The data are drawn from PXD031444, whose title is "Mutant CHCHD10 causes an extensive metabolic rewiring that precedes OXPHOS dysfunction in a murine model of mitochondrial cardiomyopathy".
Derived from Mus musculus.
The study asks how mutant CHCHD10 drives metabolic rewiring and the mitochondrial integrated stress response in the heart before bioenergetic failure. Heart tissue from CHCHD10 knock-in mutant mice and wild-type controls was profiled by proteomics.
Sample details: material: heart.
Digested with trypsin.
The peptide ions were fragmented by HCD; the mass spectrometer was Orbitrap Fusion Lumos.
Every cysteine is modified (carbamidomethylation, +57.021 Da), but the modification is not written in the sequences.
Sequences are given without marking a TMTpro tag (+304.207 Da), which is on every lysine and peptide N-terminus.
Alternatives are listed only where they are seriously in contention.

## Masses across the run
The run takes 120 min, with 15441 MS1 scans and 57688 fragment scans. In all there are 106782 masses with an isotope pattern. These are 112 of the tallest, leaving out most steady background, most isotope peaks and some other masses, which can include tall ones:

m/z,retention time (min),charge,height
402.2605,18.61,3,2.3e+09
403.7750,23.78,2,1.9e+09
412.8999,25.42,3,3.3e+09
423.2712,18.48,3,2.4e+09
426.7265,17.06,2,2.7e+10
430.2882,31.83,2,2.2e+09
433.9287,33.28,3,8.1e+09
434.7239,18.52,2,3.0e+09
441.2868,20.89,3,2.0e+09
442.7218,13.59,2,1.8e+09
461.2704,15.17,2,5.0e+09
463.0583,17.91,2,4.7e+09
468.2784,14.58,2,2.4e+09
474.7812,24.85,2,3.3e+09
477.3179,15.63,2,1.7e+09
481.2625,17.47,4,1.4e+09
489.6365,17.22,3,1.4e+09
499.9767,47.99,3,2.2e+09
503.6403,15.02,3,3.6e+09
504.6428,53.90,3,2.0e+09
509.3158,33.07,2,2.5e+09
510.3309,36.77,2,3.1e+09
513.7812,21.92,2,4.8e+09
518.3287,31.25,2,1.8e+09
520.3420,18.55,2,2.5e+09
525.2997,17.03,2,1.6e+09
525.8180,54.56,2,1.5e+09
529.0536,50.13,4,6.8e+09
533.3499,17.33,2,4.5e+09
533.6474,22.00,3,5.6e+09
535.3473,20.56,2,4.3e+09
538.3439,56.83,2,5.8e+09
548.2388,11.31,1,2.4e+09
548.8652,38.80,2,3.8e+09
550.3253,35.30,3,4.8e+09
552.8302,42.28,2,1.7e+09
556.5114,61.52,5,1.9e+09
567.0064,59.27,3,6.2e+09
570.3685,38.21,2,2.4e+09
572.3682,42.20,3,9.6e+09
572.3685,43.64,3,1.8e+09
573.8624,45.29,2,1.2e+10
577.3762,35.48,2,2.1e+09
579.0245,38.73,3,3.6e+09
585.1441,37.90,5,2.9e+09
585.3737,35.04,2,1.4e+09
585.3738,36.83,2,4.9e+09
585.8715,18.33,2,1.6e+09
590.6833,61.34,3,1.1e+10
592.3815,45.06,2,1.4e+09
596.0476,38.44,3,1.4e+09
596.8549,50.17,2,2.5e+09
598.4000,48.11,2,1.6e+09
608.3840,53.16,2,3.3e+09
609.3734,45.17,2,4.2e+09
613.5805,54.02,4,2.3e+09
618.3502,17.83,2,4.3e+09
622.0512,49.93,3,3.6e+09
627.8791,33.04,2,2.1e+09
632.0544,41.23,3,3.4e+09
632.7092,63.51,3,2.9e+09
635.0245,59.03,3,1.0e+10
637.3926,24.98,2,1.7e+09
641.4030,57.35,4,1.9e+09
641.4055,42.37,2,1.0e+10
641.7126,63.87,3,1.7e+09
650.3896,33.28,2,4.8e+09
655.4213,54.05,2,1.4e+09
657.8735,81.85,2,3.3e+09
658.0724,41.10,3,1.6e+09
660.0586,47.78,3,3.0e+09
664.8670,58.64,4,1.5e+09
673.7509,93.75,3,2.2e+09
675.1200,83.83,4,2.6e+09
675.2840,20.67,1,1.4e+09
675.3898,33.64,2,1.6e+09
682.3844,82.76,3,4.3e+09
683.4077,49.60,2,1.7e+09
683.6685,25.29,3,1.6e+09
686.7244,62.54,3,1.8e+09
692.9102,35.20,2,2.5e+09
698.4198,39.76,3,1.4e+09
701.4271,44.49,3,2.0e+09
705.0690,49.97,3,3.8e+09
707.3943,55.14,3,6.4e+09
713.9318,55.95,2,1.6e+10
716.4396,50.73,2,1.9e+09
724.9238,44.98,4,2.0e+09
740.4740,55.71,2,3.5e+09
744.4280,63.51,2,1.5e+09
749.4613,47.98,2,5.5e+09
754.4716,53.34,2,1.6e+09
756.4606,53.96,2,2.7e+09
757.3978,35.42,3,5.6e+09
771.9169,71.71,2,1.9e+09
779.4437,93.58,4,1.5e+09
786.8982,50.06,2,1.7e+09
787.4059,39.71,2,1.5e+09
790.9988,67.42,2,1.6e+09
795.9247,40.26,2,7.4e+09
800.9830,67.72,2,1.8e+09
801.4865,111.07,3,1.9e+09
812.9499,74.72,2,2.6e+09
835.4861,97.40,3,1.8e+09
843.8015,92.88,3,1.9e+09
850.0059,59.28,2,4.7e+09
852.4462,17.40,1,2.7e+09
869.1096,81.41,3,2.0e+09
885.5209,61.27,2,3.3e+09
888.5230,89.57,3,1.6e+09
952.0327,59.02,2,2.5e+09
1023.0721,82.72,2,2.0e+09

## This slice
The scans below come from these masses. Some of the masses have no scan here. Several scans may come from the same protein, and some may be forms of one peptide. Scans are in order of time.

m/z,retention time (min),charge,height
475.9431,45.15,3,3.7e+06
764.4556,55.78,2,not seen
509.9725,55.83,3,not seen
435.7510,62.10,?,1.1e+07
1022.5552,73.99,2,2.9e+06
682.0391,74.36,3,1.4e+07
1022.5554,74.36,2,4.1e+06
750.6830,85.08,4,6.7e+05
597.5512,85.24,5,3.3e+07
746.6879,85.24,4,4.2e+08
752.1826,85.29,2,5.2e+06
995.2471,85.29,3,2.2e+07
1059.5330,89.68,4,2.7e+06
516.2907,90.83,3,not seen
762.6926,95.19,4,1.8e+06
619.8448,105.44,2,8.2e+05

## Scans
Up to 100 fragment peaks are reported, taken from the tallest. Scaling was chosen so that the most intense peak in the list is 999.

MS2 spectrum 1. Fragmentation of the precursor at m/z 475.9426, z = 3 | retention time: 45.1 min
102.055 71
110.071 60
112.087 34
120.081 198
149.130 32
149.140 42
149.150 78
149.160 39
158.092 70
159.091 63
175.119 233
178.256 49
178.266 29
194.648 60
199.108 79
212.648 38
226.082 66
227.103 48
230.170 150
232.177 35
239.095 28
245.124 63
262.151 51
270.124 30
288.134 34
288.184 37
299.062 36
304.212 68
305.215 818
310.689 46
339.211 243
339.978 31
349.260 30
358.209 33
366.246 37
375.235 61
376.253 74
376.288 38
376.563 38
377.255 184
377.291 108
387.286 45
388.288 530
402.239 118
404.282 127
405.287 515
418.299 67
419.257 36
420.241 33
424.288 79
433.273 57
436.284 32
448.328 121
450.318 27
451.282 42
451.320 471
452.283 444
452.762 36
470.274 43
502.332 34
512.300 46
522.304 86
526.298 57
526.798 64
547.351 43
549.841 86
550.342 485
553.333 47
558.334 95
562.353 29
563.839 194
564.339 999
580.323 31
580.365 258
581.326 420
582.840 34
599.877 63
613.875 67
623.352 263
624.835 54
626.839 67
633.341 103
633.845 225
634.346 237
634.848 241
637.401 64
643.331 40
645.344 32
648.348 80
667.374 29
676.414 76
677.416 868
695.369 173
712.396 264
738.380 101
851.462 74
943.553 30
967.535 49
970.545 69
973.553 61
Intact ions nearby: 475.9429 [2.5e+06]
Candidate sequences:
1) NRLDTFLSR 0.90
From: Inositol polyphosphate 1-phosphatase (Inpp1, P49442)
What each peak is: 305.215 -> whole tag | 623.352 -> y5 | 175.119 -> y1 | 120.081 -> immonium F | 402.239 -> b4^2+ | 738.380 -> y6 | 558.334 -> b2-NH3 | 522.304 -> y4 | 851.462 -> y7 | 158.092 -> y1-NH3 | 526.798 -> b6^2+ isotope | 245.124 -> y2-NH3 | 375.235 -> y3 | 526.298 -> b6^2+ | 262.151 -> y2 | 288.184 -> b2^2+ | 452.762 -> b5^2+ | 419.257 -> b1 | 112.087 -> immonium R-NH3 | 582.840 -> b7^2+ | 358.209 -> y3-NH3

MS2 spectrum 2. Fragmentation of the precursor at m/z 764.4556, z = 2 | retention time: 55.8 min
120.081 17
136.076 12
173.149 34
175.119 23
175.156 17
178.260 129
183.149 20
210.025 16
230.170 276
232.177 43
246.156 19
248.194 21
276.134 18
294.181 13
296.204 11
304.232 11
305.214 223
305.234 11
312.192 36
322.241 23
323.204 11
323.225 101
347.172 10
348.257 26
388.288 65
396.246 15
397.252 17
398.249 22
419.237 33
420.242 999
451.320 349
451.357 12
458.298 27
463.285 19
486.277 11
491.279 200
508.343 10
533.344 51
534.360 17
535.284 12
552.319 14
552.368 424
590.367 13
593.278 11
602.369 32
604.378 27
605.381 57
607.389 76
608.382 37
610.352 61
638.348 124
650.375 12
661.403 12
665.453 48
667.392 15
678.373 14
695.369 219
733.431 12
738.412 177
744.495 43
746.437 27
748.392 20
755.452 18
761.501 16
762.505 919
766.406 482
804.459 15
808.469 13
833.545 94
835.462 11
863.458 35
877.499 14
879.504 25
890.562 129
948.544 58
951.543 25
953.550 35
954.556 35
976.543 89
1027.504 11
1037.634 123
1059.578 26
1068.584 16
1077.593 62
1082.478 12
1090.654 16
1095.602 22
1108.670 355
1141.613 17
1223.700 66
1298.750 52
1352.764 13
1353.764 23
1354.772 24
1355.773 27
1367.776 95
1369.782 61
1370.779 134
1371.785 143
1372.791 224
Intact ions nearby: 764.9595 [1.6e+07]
Candidate sequences:
1) N[Deamidated]AFGAPLTK 0.99
From: Short-chain specific acyl-CoA dehydrogenase, mitochondrial (Acads, Q07417)
What each peak is: 420.242 -> b1 | 762.505 -> y4 | 766.406 -> b5 | 552.368 -> y2 | 1108.670 -> y8 | 451.320 -> y1 | 305.214 -> whole tag | 695.369 -> b4 | 491.279 -> b2 | 738.412 -> a5 | 890.562 -> y6 | 638.348 -> b3 | 1037.634 -> y7 | 833.545 -> y5 | 976.543 -> b7 | 1077.593 -> b8 | 610.352 -> a3 | 948.544 -> a7 | 665.453 -> y3 | 744.495 -> y4-H2O | 312.192 -> internal-PLT | 863.458 -> b6 | 1059.578 -> b8-H2O | 748.392 -> b5-H2O | 463.285 -> a2 | 755.452 -> precursor-H2O^2+ | 276.134 -> internal-AFG | 534.360 -> y2-H2O | 120.081 -> immonium F | 1090.654 -> y8-H2O | 294.181 -> internal-PLT-H2O | 835.462 -> a6 | 347.172 -> internal-AFGA

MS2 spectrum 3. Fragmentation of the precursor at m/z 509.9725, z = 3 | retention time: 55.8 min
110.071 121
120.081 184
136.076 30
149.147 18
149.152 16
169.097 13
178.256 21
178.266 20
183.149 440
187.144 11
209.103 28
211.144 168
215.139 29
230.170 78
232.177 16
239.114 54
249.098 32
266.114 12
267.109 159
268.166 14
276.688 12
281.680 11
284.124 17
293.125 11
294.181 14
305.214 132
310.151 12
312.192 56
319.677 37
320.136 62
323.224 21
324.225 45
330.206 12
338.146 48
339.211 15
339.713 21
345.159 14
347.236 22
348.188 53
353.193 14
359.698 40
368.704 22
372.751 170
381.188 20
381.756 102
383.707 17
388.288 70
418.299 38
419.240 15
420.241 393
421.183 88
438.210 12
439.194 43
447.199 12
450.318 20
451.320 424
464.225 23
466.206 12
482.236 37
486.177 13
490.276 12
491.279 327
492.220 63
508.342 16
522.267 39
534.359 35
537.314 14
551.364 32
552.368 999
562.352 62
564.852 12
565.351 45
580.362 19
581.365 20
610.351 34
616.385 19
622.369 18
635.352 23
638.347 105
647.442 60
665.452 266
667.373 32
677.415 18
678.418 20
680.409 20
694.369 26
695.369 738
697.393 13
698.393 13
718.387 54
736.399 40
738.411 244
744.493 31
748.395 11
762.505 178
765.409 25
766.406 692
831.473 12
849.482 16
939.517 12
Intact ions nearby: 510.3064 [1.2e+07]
Same neutral mass as scan 2, in a different charge state and at about the same time. Recurring here: that scan's b2, b3, b4, b5, y1, y2, y3 and y4.
Candidate sequences:
1) N[Deamidated]AFGAPLTK 0.99
From: Short-chain specific acyl-CoA dehydrogenase, mitochondrial (Acads, Q07417)
What each peak is: 552.368 -> y2 | 695.369 -> b4 | 766.406 -> b5 | 183.149 -> internal-PL-CO | 451.320 -> y1 | 420.241 -> b1 | 491.279 -> b2 | 665.452 -> y3 | 738.411 -> a5 | 120.081 -> immonium F | 762.505 -> y4 | 372.751 -> y4-H2O^2+ | 211.144 -> internal-PL | 305.214 -> whole tag | 638.347 -> b3 | 381.756 -> y4^2+ | 647.442 -> y3-H2O | 312.192 -> internal-PLT | 324.225 -> y3-H2O^2+ | 534.359 -> y2-H2O | 610.351 -> a3 | 667.373 -> a4 | 744.493 -> y4-H2O | 215.139 -> internal-LT | 294.181 -> internal-PLT-H2O | 169.097 -> internal-AP | 276.688 -> y2^2+ | 187.144 -> internal-LT-CO | 748.395 -> b5-H2O

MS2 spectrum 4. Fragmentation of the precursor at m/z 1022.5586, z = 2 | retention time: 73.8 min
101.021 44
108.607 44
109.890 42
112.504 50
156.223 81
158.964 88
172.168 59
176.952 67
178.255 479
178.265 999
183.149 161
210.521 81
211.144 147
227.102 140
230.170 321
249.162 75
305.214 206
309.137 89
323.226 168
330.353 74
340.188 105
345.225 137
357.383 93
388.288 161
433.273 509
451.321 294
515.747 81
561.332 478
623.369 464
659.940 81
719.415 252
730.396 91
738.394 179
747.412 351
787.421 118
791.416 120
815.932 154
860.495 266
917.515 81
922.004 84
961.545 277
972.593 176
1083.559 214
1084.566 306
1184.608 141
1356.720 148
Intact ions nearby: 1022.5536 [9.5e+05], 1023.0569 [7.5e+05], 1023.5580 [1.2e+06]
Candidate sequences:
1) QQWITPFTN[Deamidated]GDK 0.99
From: Short-chain specific acyl-CoA dehydrogenase, mitochondrial (Acads, Q07417)
What each peak is: 433.273 -> b1 | 561.332 -> b2 | 623.369 -> y3 | 747.412 -> b3 | 451.321 -> y1 | 961.545 -> b5 | 860.495 -> b4 | 719.415 -> a3 | 1083.559 -> y7 | 305.214 -> whole tag | 738.394 -> y4 | 1184.608 -> y8

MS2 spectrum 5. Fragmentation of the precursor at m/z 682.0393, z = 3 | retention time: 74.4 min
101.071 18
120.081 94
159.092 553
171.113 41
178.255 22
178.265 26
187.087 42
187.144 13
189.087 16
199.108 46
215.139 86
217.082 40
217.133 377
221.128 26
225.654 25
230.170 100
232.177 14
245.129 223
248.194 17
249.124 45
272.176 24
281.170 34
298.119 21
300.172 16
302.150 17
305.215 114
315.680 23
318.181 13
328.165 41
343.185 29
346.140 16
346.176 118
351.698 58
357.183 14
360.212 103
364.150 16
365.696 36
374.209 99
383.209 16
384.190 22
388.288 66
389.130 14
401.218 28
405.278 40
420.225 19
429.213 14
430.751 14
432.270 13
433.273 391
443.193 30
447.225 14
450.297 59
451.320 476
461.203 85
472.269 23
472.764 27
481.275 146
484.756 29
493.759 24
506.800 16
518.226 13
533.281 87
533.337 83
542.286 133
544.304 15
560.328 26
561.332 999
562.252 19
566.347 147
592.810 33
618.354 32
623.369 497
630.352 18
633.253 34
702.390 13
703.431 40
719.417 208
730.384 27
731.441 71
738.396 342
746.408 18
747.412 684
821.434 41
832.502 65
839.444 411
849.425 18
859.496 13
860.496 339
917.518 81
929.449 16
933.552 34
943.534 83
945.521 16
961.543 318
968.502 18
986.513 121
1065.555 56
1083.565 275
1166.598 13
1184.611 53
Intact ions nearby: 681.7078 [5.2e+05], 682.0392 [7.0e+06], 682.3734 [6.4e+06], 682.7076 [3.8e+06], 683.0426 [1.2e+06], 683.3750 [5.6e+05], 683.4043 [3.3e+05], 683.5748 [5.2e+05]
The same neutral mass as scan 4, in a different charge state. Recurring here: that scan's b3, b4, b5, y1, y3, y4, y7 and y8.
Candidate sequences:
1) QQWITPFTN[Deamidated]GDK 0.99
From: Short-chain specific acyl-CoA dehydrogenase, mitochondrial (Acads, Q07417)
What each peak is: 561.332 -> b2 | 747.412 -> b3 | 159.092 -> immonium W | 623.369 -> y3 | 451.320 -> y1 | 839.444 -> y5 | 433.273 -> b1 | 217.133 -> internal-PF-CO | 738.396 -> y4 | 860.496 -> b4 | 961.543 -> b5 | 1083.565 -> y7 | 245.129 -> internal-PF | 719.417 -> a3 | 566.347 -> y2 | 542.286 -> y7^2+ | 986.513 -> y6 | 346.176 -> internal-TPF | 305.215 -> whole tag | 120.081 -> immonium F | 533.281 -> y7-H2O^2+ | 215.139 -> internal-IT | 461.203 -> internal-PFTN[Deamidated] | 533.337 -> a2 | 943.534 -> b5-H2O | 832.502 -> a4 | 1065.555 -> y7-H2O | 1184.611 -> y8 | 199.108 -> internal-TP | 249.124 -> internal-FT | 328.165 -> internal-TPF-H2O | 821.434 -> y5-H2O | 171.113 -> internal-TP-CO | 405.278 -> a1 | 217.082 -> internal-TN[Deamidated] | 633.253 -> internal-PFTN[Deamidated]GD | 933.552 -> a5 | 592.810 -> y8^2+ | 484.756 -> y6-H2O^2+ | 401.218 -> internal-WIT | 730.384 -> b3-NH3 | 221.128 -> internal-FT-CO | 493.759 -> y6^2+ | 272.176 -> internal-WI-CO | 420.225 -> y5^2+ | 101.071 -> immonium Q | 968.502 -> y6-H2O | 189.087 -> internal-TN[Deamidated]-CO | 300.172 -> internal-WI | 364.150 -> internal-FTN[Deamidated] | 383.209 -> internal-WIT-H2O | 346.140 -> internal-FTN[Deamidated]-H2O | 544.304 -> b2-NH3 | 447.225 -> internal-TPFT | 389.130 -> internal-TN[Deamidated]GD | 187.144 -> internal-IT-CO | 518.226 -> internal-PFTN[Deamidated]G | 1166.598 -> y8-H2O

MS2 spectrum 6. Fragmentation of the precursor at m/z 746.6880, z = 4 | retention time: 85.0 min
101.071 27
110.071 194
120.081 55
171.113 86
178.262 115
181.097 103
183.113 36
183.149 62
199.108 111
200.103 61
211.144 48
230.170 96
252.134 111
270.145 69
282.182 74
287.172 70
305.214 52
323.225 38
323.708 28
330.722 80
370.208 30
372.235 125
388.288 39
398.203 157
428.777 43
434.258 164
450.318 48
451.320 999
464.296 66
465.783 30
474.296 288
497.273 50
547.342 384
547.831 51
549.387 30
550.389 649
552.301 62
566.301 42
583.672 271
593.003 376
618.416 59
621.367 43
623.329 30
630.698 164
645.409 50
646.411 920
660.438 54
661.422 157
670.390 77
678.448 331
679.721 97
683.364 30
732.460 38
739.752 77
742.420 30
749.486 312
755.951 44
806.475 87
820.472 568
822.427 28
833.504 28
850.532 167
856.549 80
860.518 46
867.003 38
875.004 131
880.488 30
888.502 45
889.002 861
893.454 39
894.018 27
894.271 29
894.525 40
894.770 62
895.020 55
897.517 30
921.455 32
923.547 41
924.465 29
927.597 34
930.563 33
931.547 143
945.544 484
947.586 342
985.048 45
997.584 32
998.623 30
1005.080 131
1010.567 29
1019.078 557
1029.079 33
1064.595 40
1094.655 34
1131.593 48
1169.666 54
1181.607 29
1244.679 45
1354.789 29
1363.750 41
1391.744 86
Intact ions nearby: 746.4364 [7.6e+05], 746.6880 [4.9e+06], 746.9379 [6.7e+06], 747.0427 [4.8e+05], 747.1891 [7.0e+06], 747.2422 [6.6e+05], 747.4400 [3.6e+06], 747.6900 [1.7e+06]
Candidate sequences:
1) ELVPIAAQLDREHLFPTAQVK 0.99
From: Short-chain specific acyl-CoA dehydrogenase, mitochondrial (Acads, Q07417)
What each peak is: 451.320 -> y1 | 646.411 -> b3 | 889.002 -> b13^2+ | 550.389 -> y2 | 820.472 -> b12^2+ | 1019.078 -> b15^2+ | 945.544 -> b14^2+ | 547.342 -> b2 | 593.003 -> b13^3+ | 947.586 -> y6 | 678.448 -> y3 | 749.486 -> y4 | 474.296 -> y6^2+ | 110.071 -> immonium H | 850.532 -> y5 | 630.698 -> b14^3+ | 434.258 -> b1 | 398.203 -> internal-PTAQ | 661.422 -> y3-NH3 | 252.134 -> internal-PTA-H2O | 199.108 -> internal-PT | 181.097 -> internal-PT-H2O | 679.721 -> b15^3+ | 806.475 -> y11-H2O^2+ | 171.113 -> internal-PT-CO | 856.549 -> b5 | 282.182 -> internal-PIA | 270.145 -> internal-PTA | 183.149 -> internal-PI-CO | 200.103 -> internal-AQ | 618.416 -> a3 | 120.081 -> immonium F | 660.438 -> y3-H2O | 1169.666 -> y18^2+ | 305.214 -> whole tag | 547.831 -> y7^2+ | 497.273 -> internal-PTAQV | 211.144 -> internal-PI | 985.048 -> y14-NH3^2+ | 755.951 -> b11^2+ | 1064.595 -> y16^2+ | 732.460 -> y4-NH3 | 1094.655 -> y7 | 1029.079 -> y15^2+ | 930.563 -> y6-NH3 | 998.623 -> b7 | 465.783 -> y6-NH3^2+ | 880.488 -> b13-NH3^2+ | 1010.567 -> b15-NH3^2+ | 1354.789 -> b10 | 833.504 -> y5-NH3 | 101.071 -> immonium Q

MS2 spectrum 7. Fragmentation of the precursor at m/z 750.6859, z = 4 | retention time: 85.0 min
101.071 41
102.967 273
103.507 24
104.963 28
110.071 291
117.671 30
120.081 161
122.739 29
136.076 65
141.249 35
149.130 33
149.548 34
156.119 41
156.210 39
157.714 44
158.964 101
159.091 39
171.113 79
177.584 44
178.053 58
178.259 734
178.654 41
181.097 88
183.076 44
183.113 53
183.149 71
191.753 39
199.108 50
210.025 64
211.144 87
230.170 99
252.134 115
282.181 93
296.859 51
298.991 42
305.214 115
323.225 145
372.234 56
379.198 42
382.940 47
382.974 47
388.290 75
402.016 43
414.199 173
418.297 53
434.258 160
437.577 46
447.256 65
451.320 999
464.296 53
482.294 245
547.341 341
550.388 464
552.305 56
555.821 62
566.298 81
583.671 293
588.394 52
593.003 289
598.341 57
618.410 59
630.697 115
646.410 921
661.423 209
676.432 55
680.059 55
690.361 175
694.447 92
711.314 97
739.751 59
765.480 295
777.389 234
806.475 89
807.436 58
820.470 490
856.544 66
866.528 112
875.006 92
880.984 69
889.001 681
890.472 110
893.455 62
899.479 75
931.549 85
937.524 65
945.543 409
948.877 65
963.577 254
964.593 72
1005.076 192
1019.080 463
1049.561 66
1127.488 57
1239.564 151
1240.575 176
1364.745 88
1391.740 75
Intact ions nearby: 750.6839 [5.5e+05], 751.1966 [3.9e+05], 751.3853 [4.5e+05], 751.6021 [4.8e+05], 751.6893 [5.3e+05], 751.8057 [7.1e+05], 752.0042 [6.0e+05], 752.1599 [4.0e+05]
Candidate sequences: no peptide assigned

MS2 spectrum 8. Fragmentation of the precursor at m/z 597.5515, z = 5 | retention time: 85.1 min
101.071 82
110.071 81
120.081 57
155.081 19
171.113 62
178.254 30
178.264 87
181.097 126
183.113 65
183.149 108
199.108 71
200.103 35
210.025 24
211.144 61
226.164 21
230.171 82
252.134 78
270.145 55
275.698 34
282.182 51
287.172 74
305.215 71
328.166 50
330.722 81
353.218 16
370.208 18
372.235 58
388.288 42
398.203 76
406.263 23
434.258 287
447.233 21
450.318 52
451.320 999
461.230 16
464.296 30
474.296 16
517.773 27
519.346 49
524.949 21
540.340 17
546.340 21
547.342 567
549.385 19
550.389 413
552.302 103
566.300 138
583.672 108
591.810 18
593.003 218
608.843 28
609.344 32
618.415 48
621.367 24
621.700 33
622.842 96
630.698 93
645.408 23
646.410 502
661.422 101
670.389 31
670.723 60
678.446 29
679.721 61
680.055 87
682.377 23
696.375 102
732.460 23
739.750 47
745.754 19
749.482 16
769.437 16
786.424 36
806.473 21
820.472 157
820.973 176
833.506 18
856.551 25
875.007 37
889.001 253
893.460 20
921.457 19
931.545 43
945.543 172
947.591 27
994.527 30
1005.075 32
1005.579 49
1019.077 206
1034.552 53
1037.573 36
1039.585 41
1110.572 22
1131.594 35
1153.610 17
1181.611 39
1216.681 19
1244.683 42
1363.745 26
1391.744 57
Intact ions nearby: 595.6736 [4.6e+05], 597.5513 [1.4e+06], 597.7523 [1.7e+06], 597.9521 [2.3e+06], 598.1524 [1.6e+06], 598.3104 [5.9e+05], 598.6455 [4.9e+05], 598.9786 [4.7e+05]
The same neutral mass as scan 6, at another charge and at about the same time. Shared peaks include that scan's b15^2+, b15^3+, y1, y2, y3, y4, y6 and y6^2+.
Candidate sequences:
1) ELVPIAAQLDREHLFPTAQVK 0.99
From: Short-chain specific acyl-CoA dehydrogenase, mitochondrial (Acads, Q07417)
What each peak is: 451.320 -> y1 | 547.342 -> b2 | 646.410 -> b3 | 550.389 -> y2 | 434.258 -> b1 | 889.001 -> b13^2+ | 593.003 -> b13^3+ | 1019.077 -> b15^2+ | 820.973 -> b12^2+ isotope | 945.543 -> b14^2+ | 820.472 -> b12^2+ | 181.097 -> internal-PT-H2O | 183.149 -> internal-PI-CO | 661.422 -> y3-NH3 | 630.698 -> b14^3+ | 680.055 -> b15^3+ isotope | 101.071 -> immonium Q | 110.071 -> immonium H | 252.134 -> internal-PTA-H2O | 398.203 -> internal-PTAQ | 305.215 -> whole tag | 199.108 -> internal-PT | 171.113 -> internal-PT-CO | 211.144 -> internal-PI | 679.721 -> b15^3+ | 120.081 -> immonium F | 270.145 -> internal-PTA | 282.182 -> internal-PIA | 519.346 -> a2 | 618.415 -> a3 | 200.103 -> internal-AQ | 275.698 -> y2^2+ | 678.446 -> y3 | 947.591 -> y6 | 856.551 -> b5 | 406.263 -> a1 | 732.460 -> y4-NH3 | 226.164 -> y1^2+ | 806.473 -> y11-H2O^2+ | 745.754 -> b17^3+ | 833.506 -> y5-NH3 | 769.437 -> b18^3+ | 353.218 -> internal-PIAA | 474.296 -> y6^2+ | 749.482 -> y4

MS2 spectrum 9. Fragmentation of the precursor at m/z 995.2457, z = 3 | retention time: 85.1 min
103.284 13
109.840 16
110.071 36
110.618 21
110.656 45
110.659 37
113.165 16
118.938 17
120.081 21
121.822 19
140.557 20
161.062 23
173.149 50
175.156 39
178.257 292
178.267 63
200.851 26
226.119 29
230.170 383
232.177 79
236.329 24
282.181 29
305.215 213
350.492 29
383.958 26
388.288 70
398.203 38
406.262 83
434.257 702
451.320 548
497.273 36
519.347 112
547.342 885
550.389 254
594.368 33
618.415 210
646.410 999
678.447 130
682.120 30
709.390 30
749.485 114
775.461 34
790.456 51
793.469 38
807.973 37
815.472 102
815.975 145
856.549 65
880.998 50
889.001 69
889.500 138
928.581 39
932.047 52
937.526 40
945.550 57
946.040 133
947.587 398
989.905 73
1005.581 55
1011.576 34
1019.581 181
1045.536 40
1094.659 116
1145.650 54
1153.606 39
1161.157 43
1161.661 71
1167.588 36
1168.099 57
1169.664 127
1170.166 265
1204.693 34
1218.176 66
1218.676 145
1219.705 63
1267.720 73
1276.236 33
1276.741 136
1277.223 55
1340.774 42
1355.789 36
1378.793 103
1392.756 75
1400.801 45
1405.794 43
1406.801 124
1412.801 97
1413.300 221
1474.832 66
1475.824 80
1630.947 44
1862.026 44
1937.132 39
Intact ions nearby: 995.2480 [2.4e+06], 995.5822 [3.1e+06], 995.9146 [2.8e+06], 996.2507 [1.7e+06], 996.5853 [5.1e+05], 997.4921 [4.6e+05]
Same neutral mass as scan 8, in a different charge state and at about the same time. The peaks in common include that scan's b5, b13^2+, b14^2+, y1, y2, y3, y4 and y6.
Candidate sequences:
1) ELVPIAAQLDREHLFPTAQVK 0.99
From: Short-chain specific acyl-CoA dehydrogenase, mitochondrial (Acads, Q07417)
What each peak is: 646.410 -> b3 | 547.342 -> b2 | 434.257 -> b1 | 451.320 -> y1 | 947.587 -> y6 | 1170.166 -> y18^2+ isotope | 550.389 -> y2 | 305.215 -> whole tag | 618.415 -> a3 | 815.975 -> y11^2+ isotope | 889.500 -> b13^2+ isotope | 678.447 -> y3 | 1169.664 -> y18^2+ | 1094.659 -> y7 | 749.485 -> y4 | 519.347 -> a2 | 815.472 -> y11^2+ | 406.262 -> a1 | 1161.661 -> y18-NH3^2+ isotope | 889.001 -> b13^2+ | 856.549 -> b5 | 945.550 -> b14^2+ | 1161.157 -> y18-NH3^2+ | 398.203 -> internal-PTAQ | 110.071 -> immonium H | 497.273 -> internal-PTAQV | 282.181 -> internal-PIA | 120.081 -> immonium F

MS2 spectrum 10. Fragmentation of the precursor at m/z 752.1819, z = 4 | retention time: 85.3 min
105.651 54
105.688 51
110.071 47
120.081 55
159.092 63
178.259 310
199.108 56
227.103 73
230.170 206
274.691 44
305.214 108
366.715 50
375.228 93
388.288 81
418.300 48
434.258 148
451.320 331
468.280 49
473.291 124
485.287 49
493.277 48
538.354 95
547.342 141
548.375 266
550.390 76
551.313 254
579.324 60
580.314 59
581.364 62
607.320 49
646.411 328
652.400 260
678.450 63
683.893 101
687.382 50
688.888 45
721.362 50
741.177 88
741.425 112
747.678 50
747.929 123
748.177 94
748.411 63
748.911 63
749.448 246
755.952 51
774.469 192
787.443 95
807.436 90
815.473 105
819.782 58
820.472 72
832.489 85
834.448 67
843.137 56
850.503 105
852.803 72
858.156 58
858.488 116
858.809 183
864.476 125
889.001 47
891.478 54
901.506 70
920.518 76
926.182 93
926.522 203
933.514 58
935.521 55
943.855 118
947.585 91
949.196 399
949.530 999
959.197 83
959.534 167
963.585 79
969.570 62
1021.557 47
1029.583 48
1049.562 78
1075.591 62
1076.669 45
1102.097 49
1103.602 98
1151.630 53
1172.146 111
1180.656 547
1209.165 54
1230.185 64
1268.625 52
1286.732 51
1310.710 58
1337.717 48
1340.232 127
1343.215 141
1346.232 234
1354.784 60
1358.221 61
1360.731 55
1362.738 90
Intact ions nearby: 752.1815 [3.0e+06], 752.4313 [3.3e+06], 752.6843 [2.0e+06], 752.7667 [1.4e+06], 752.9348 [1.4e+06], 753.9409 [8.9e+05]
Candidate sequences: unknown

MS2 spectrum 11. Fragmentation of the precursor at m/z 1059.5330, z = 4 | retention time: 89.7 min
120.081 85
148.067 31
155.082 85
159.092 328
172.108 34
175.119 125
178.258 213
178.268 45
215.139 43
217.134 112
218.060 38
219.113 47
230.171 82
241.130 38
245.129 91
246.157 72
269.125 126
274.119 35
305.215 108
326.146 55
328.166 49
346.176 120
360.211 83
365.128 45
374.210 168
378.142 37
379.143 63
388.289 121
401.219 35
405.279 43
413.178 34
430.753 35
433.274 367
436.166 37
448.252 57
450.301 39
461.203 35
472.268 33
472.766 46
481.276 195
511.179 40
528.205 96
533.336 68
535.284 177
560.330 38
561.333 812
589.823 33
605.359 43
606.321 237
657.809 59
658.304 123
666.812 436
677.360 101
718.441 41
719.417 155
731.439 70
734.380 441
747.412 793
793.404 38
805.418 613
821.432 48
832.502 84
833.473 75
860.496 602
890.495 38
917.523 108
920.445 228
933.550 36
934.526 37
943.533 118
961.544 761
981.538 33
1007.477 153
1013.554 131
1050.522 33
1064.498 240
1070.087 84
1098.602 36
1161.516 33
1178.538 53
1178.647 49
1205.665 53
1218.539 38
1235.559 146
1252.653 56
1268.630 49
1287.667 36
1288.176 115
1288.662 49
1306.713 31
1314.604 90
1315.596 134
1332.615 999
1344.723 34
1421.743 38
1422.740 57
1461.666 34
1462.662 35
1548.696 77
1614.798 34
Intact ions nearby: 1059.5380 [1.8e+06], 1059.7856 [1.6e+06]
Relative to scan 4, this peptide measures about 2191.00 Da heavier. Recurring here: that scan's b1, b2, b3, b4 and b5.
Candidate sequences:
1) QQWITPFTN[Deamidated]GDKIGCFALSEPGNGSDAGAASTTAR 0.98
From: Short-chain specific acyl-CoA dehydrogenase, mitochondrial (Acads, Q07417)
What each peak is: 1332.615 -> y15 | 561.333 -> b2 | 747.412 -> b3 | 961.544 -> b5 | 805.418 -> y9 | 860.496 -> b4 | 734.380 -> y8 | 666.812 -> y15^2+ | 433.274 -> b1 | 159.092 -> immonium W | 1064.498 -> y12 | 606.321 -> y6 | 920.445 -> y10 | 535.284 -> y5 | 719.417 -> a3 | 1007.477 -> y11 | 1235.559 -> y14 | 1315.596 -> y15-NH3 | 1013.554 -> b12^2+ | 269.125 -> internal-PGN | 175.119 -> y1 | 658.304 -> y15-NH3^2+ | 346.176 -> internal-TPF | 943.533 -> b5-H2O | 217.134 -> internal-PF-CO | 305.215 -> whole tag | 677.360 -> y7 | 528.205 -> internal-PGNGSD | 245.129 -> internal-PF | 1314.604 -> y15-H2O | 155.082 -> internal-PG | 120.081 -> immonium F | 1070.087 -> b13^2+ | 832.502 -> a4 | 1548.696 -> y17 | 246.157 -> y2 | 533.336 -> a2 | 379.143 -> internal-CFA | 657.809 -> y15-H2O^2+ | 1422.740 -> b9 isotope | 448.252 -> y4 | 326.146 -> internal-PGNG | 1205.665 -> b7 | 1178.538 -> y13 | 328.166 -> internal-TPF-H2O | 219.113 -> internal-FA | 365.128 -> internal-GCF | 215.139 -> internal-IT | 605.359 -> internal-GDK | 405.279 -> a1 | 718.441 -> internal-GDKI | 218.060 -> internal-GC | 1421.743 -> b9 | 1218.539 -> y14-NH3 | 436.166 -> internal-GCFA | 933.550 -> a5 | 1098.602 -> b14^2+ | 1287.667 -> b17^2+ | 1462.662 -> y16 isotope | 461.203 -> internal-PFTN[Deamidated] | 401.219 -> internal-WIT | 413.178 -> internal-PGNGS | 1461.666 -> y16 | 1161.516 -> y13-NH3 | 1306.713 -> b8

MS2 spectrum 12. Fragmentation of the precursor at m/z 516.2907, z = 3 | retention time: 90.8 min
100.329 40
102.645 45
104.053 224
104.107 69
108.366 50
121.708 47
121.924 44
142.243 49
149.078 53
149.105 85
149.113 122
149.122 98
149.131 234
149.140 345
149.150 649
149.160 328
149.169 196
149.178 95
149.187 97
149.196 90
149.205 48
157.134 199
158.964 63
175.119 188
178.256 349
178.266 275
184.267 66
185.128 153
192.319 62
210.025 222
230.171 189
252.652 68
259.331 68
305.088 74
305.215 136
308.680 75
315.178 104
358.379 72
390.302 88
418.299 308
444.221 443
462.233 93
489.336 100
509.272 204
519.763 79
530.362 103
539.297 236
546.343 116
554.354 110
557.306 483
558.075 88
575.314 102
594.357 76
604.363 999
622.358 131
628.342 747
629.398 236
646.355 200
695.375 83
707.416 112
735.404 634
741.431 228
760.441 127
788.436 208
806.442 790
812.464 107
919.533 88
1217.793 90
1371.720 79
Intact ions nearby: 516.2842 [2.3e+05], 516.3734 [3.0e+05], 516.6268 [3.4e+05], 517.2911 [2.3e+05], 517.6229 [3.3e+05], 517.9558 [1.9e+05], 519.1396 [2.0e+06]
Candidate sequences: unknown

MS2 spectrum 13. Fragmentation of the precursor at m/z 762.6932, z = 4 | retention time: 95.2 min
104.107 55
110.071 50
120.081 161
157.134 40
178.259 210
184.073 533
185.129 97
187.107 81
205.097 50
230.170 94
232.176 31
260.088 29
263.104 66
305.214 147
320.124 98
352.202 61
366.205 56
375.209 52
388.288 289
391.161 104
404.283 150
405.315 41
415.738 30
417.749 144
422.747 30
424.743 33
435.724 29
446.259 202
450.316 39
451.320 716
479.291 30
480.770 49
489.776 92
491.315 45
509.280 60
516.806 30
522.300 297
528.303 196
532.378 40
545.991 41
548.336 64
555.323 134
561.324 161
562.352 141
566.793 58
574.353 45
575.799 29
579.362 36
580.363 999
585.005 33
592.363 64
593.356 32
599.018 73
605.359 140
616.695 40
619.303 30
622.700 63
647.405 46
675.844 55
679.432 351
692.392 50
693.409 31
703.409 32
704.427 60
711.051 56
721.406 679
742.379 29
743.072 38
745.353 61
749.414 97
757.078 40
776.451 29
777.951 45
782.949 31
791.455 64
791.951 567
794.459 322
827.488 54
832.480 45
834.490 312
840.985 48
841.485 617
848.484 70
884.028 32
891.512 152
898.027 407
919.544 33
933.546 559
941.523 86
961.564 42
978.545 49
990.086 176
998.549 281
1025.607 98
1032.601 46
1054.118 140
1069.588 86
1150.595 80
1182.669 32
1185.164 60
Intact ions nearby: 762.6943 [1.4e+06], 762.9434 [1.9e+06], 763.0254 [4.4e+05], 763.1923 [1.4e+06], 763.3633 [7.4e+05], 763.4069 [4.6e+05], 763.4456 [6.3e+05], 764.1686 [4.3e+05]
Candidate sequences:
1) VSTELGSGDKVLALAGFDVEK 0.99
From: Protein LZIC (Lzic, Q8K3C3)
What each peak is: 580.363 -> y2 | 451.320 -> y1 | 721.406 -> b4 | 841.485 -> b11^2+ | 791.951 -> b10^2+ | 933.546 -> b13^2+ | 898.027 -> b12^2+ | 679.432 -> y3 | 794.459 -> y4 | 834.490 -> b5 | 998.549 -> y6 | 990.086 -> b14^2+ | 120.081 -> immonium F | 891.512 -> b6 | 404.283 -> b1 | 305.214 -> whole tag | 562.352 -> y2-H2O | 1054.118 -> b16^2+ | 605.359 -> internal-GDK | 391.161 -> internal-AGFD | 1025.607 -> b15^2+ | 320.124 -> internal-GFD | 185.129 -> internal-LA | 941.523 -> y5 | 1069.588 -> y7 | 1150.595 -> b9 | 263.104 -> internal-FD | 548.336 -> internal-DK | 592.363 -> b3 | 1185.164 -> b18^2+ | 704.427 -> internal-GDKV | 692.392 -> internal-SGDK | 205.097 -> internal-GF | 978.545 -> b7 | 647.405 -> internal-DKV | 574.353 -> b3-H2O | 491.315 -> b2 | 832.480 -> b11-H2O^2+ | 157.134 -> internal-LA-CO | 532.378 -> internal-KV | 1182.669 -> y8 | 782.949 -> b10-H2O^2+ | 693.409 -> a4 | 776.451 -> y17^3+ | 260.088 -> internal-SGD

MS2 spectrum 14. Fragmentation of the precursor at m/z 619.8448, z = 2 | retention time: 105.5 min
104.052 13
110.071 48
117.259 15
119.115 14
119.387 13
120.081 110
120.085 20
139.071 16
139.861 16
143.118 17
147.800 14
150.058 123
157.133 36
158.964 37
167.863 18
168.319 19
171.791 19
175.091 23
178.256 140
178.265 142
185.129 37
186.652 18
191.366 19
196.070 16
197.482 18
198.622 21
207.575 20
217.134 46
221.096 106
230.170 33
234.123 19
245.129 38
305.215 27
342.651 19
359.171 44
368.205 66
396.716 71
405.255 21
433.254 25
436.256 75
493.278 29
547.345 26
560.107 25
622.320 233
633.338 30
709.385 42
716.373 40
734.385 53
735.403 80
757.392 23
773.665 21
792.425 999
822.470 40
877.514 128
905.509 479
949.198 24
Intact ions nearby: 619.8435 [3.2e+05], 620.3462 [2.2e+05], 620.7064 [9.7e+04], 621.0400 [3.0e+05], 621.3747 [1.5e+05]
Candidate sequences:
1) MGELGLLAM 0.99
From: Short-chain specific acyl-CoA dehydrogenase, mitochondrial (Acads, Q07417)
What each peak is: 792.425 -> b5 | 905.509 -> b6 | 622.320 -> b3 | 877.514 -> a6 | 150.058 -> y1 | 221.096 -> y2 | 735.403 -> b4 | 436.256 -> b1 | 185.129 -> internal-LA | 157.133 -> internal-LA-CO | 493.278 -> b2 | 305.215 -> whole tag | 104.052 -> immonium M

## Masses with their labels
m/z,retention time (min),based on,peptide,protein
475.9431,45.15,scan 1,NRLDTFLSR,Inpp1
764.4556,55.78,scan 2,N[Deamidated]AFGAPLTK,Acads
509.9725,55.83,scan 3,N[Deamidated]AFGAPLTK,Acads
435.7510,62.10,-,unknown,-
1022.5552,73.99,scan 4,QQWITPFTN[Deamidated]GDK,Acads
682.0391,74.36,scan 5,QQWITPFTN[Deamidated]GDK,Acads
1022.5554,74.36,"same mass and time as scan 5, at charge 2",QQWITPFTN[Deamidated]GDK,Acads
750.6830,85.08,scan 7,unknown,-
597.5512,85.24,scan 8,ELVPIAAQLDREHLFPTAQVK,Acads
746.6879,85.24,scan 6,ELVPIAAQLDREHLFPTAQVK,Acads
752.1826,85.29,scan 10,unknown,-
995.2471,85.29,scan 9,ELVPIAAQLDREHLFPTAQVK,Acads
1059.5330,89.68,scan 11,QQWITPFTN[Deamidated]GDKIGCFALSEPGNGSDAGAASTTAR,Acads
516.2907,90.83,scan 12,unknown,-
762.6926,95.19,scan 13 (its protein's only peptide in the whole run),VSTELGSGDKVLALAGFDVEK,Lzic (rests on one peptide)
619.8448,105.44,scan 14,MGELGLLAM,Acads

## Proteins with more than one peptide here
- Scans 2, 3, 4, 5, 6, 8, 9, 11 and 14: 5 peptides of Short-chain specific acyl-CoA dehydrogenase, mitochondrial (Acads, Q07417). These scans cover residues 52-72, 74-82, 137-171 and 298-306 of its 412 residues.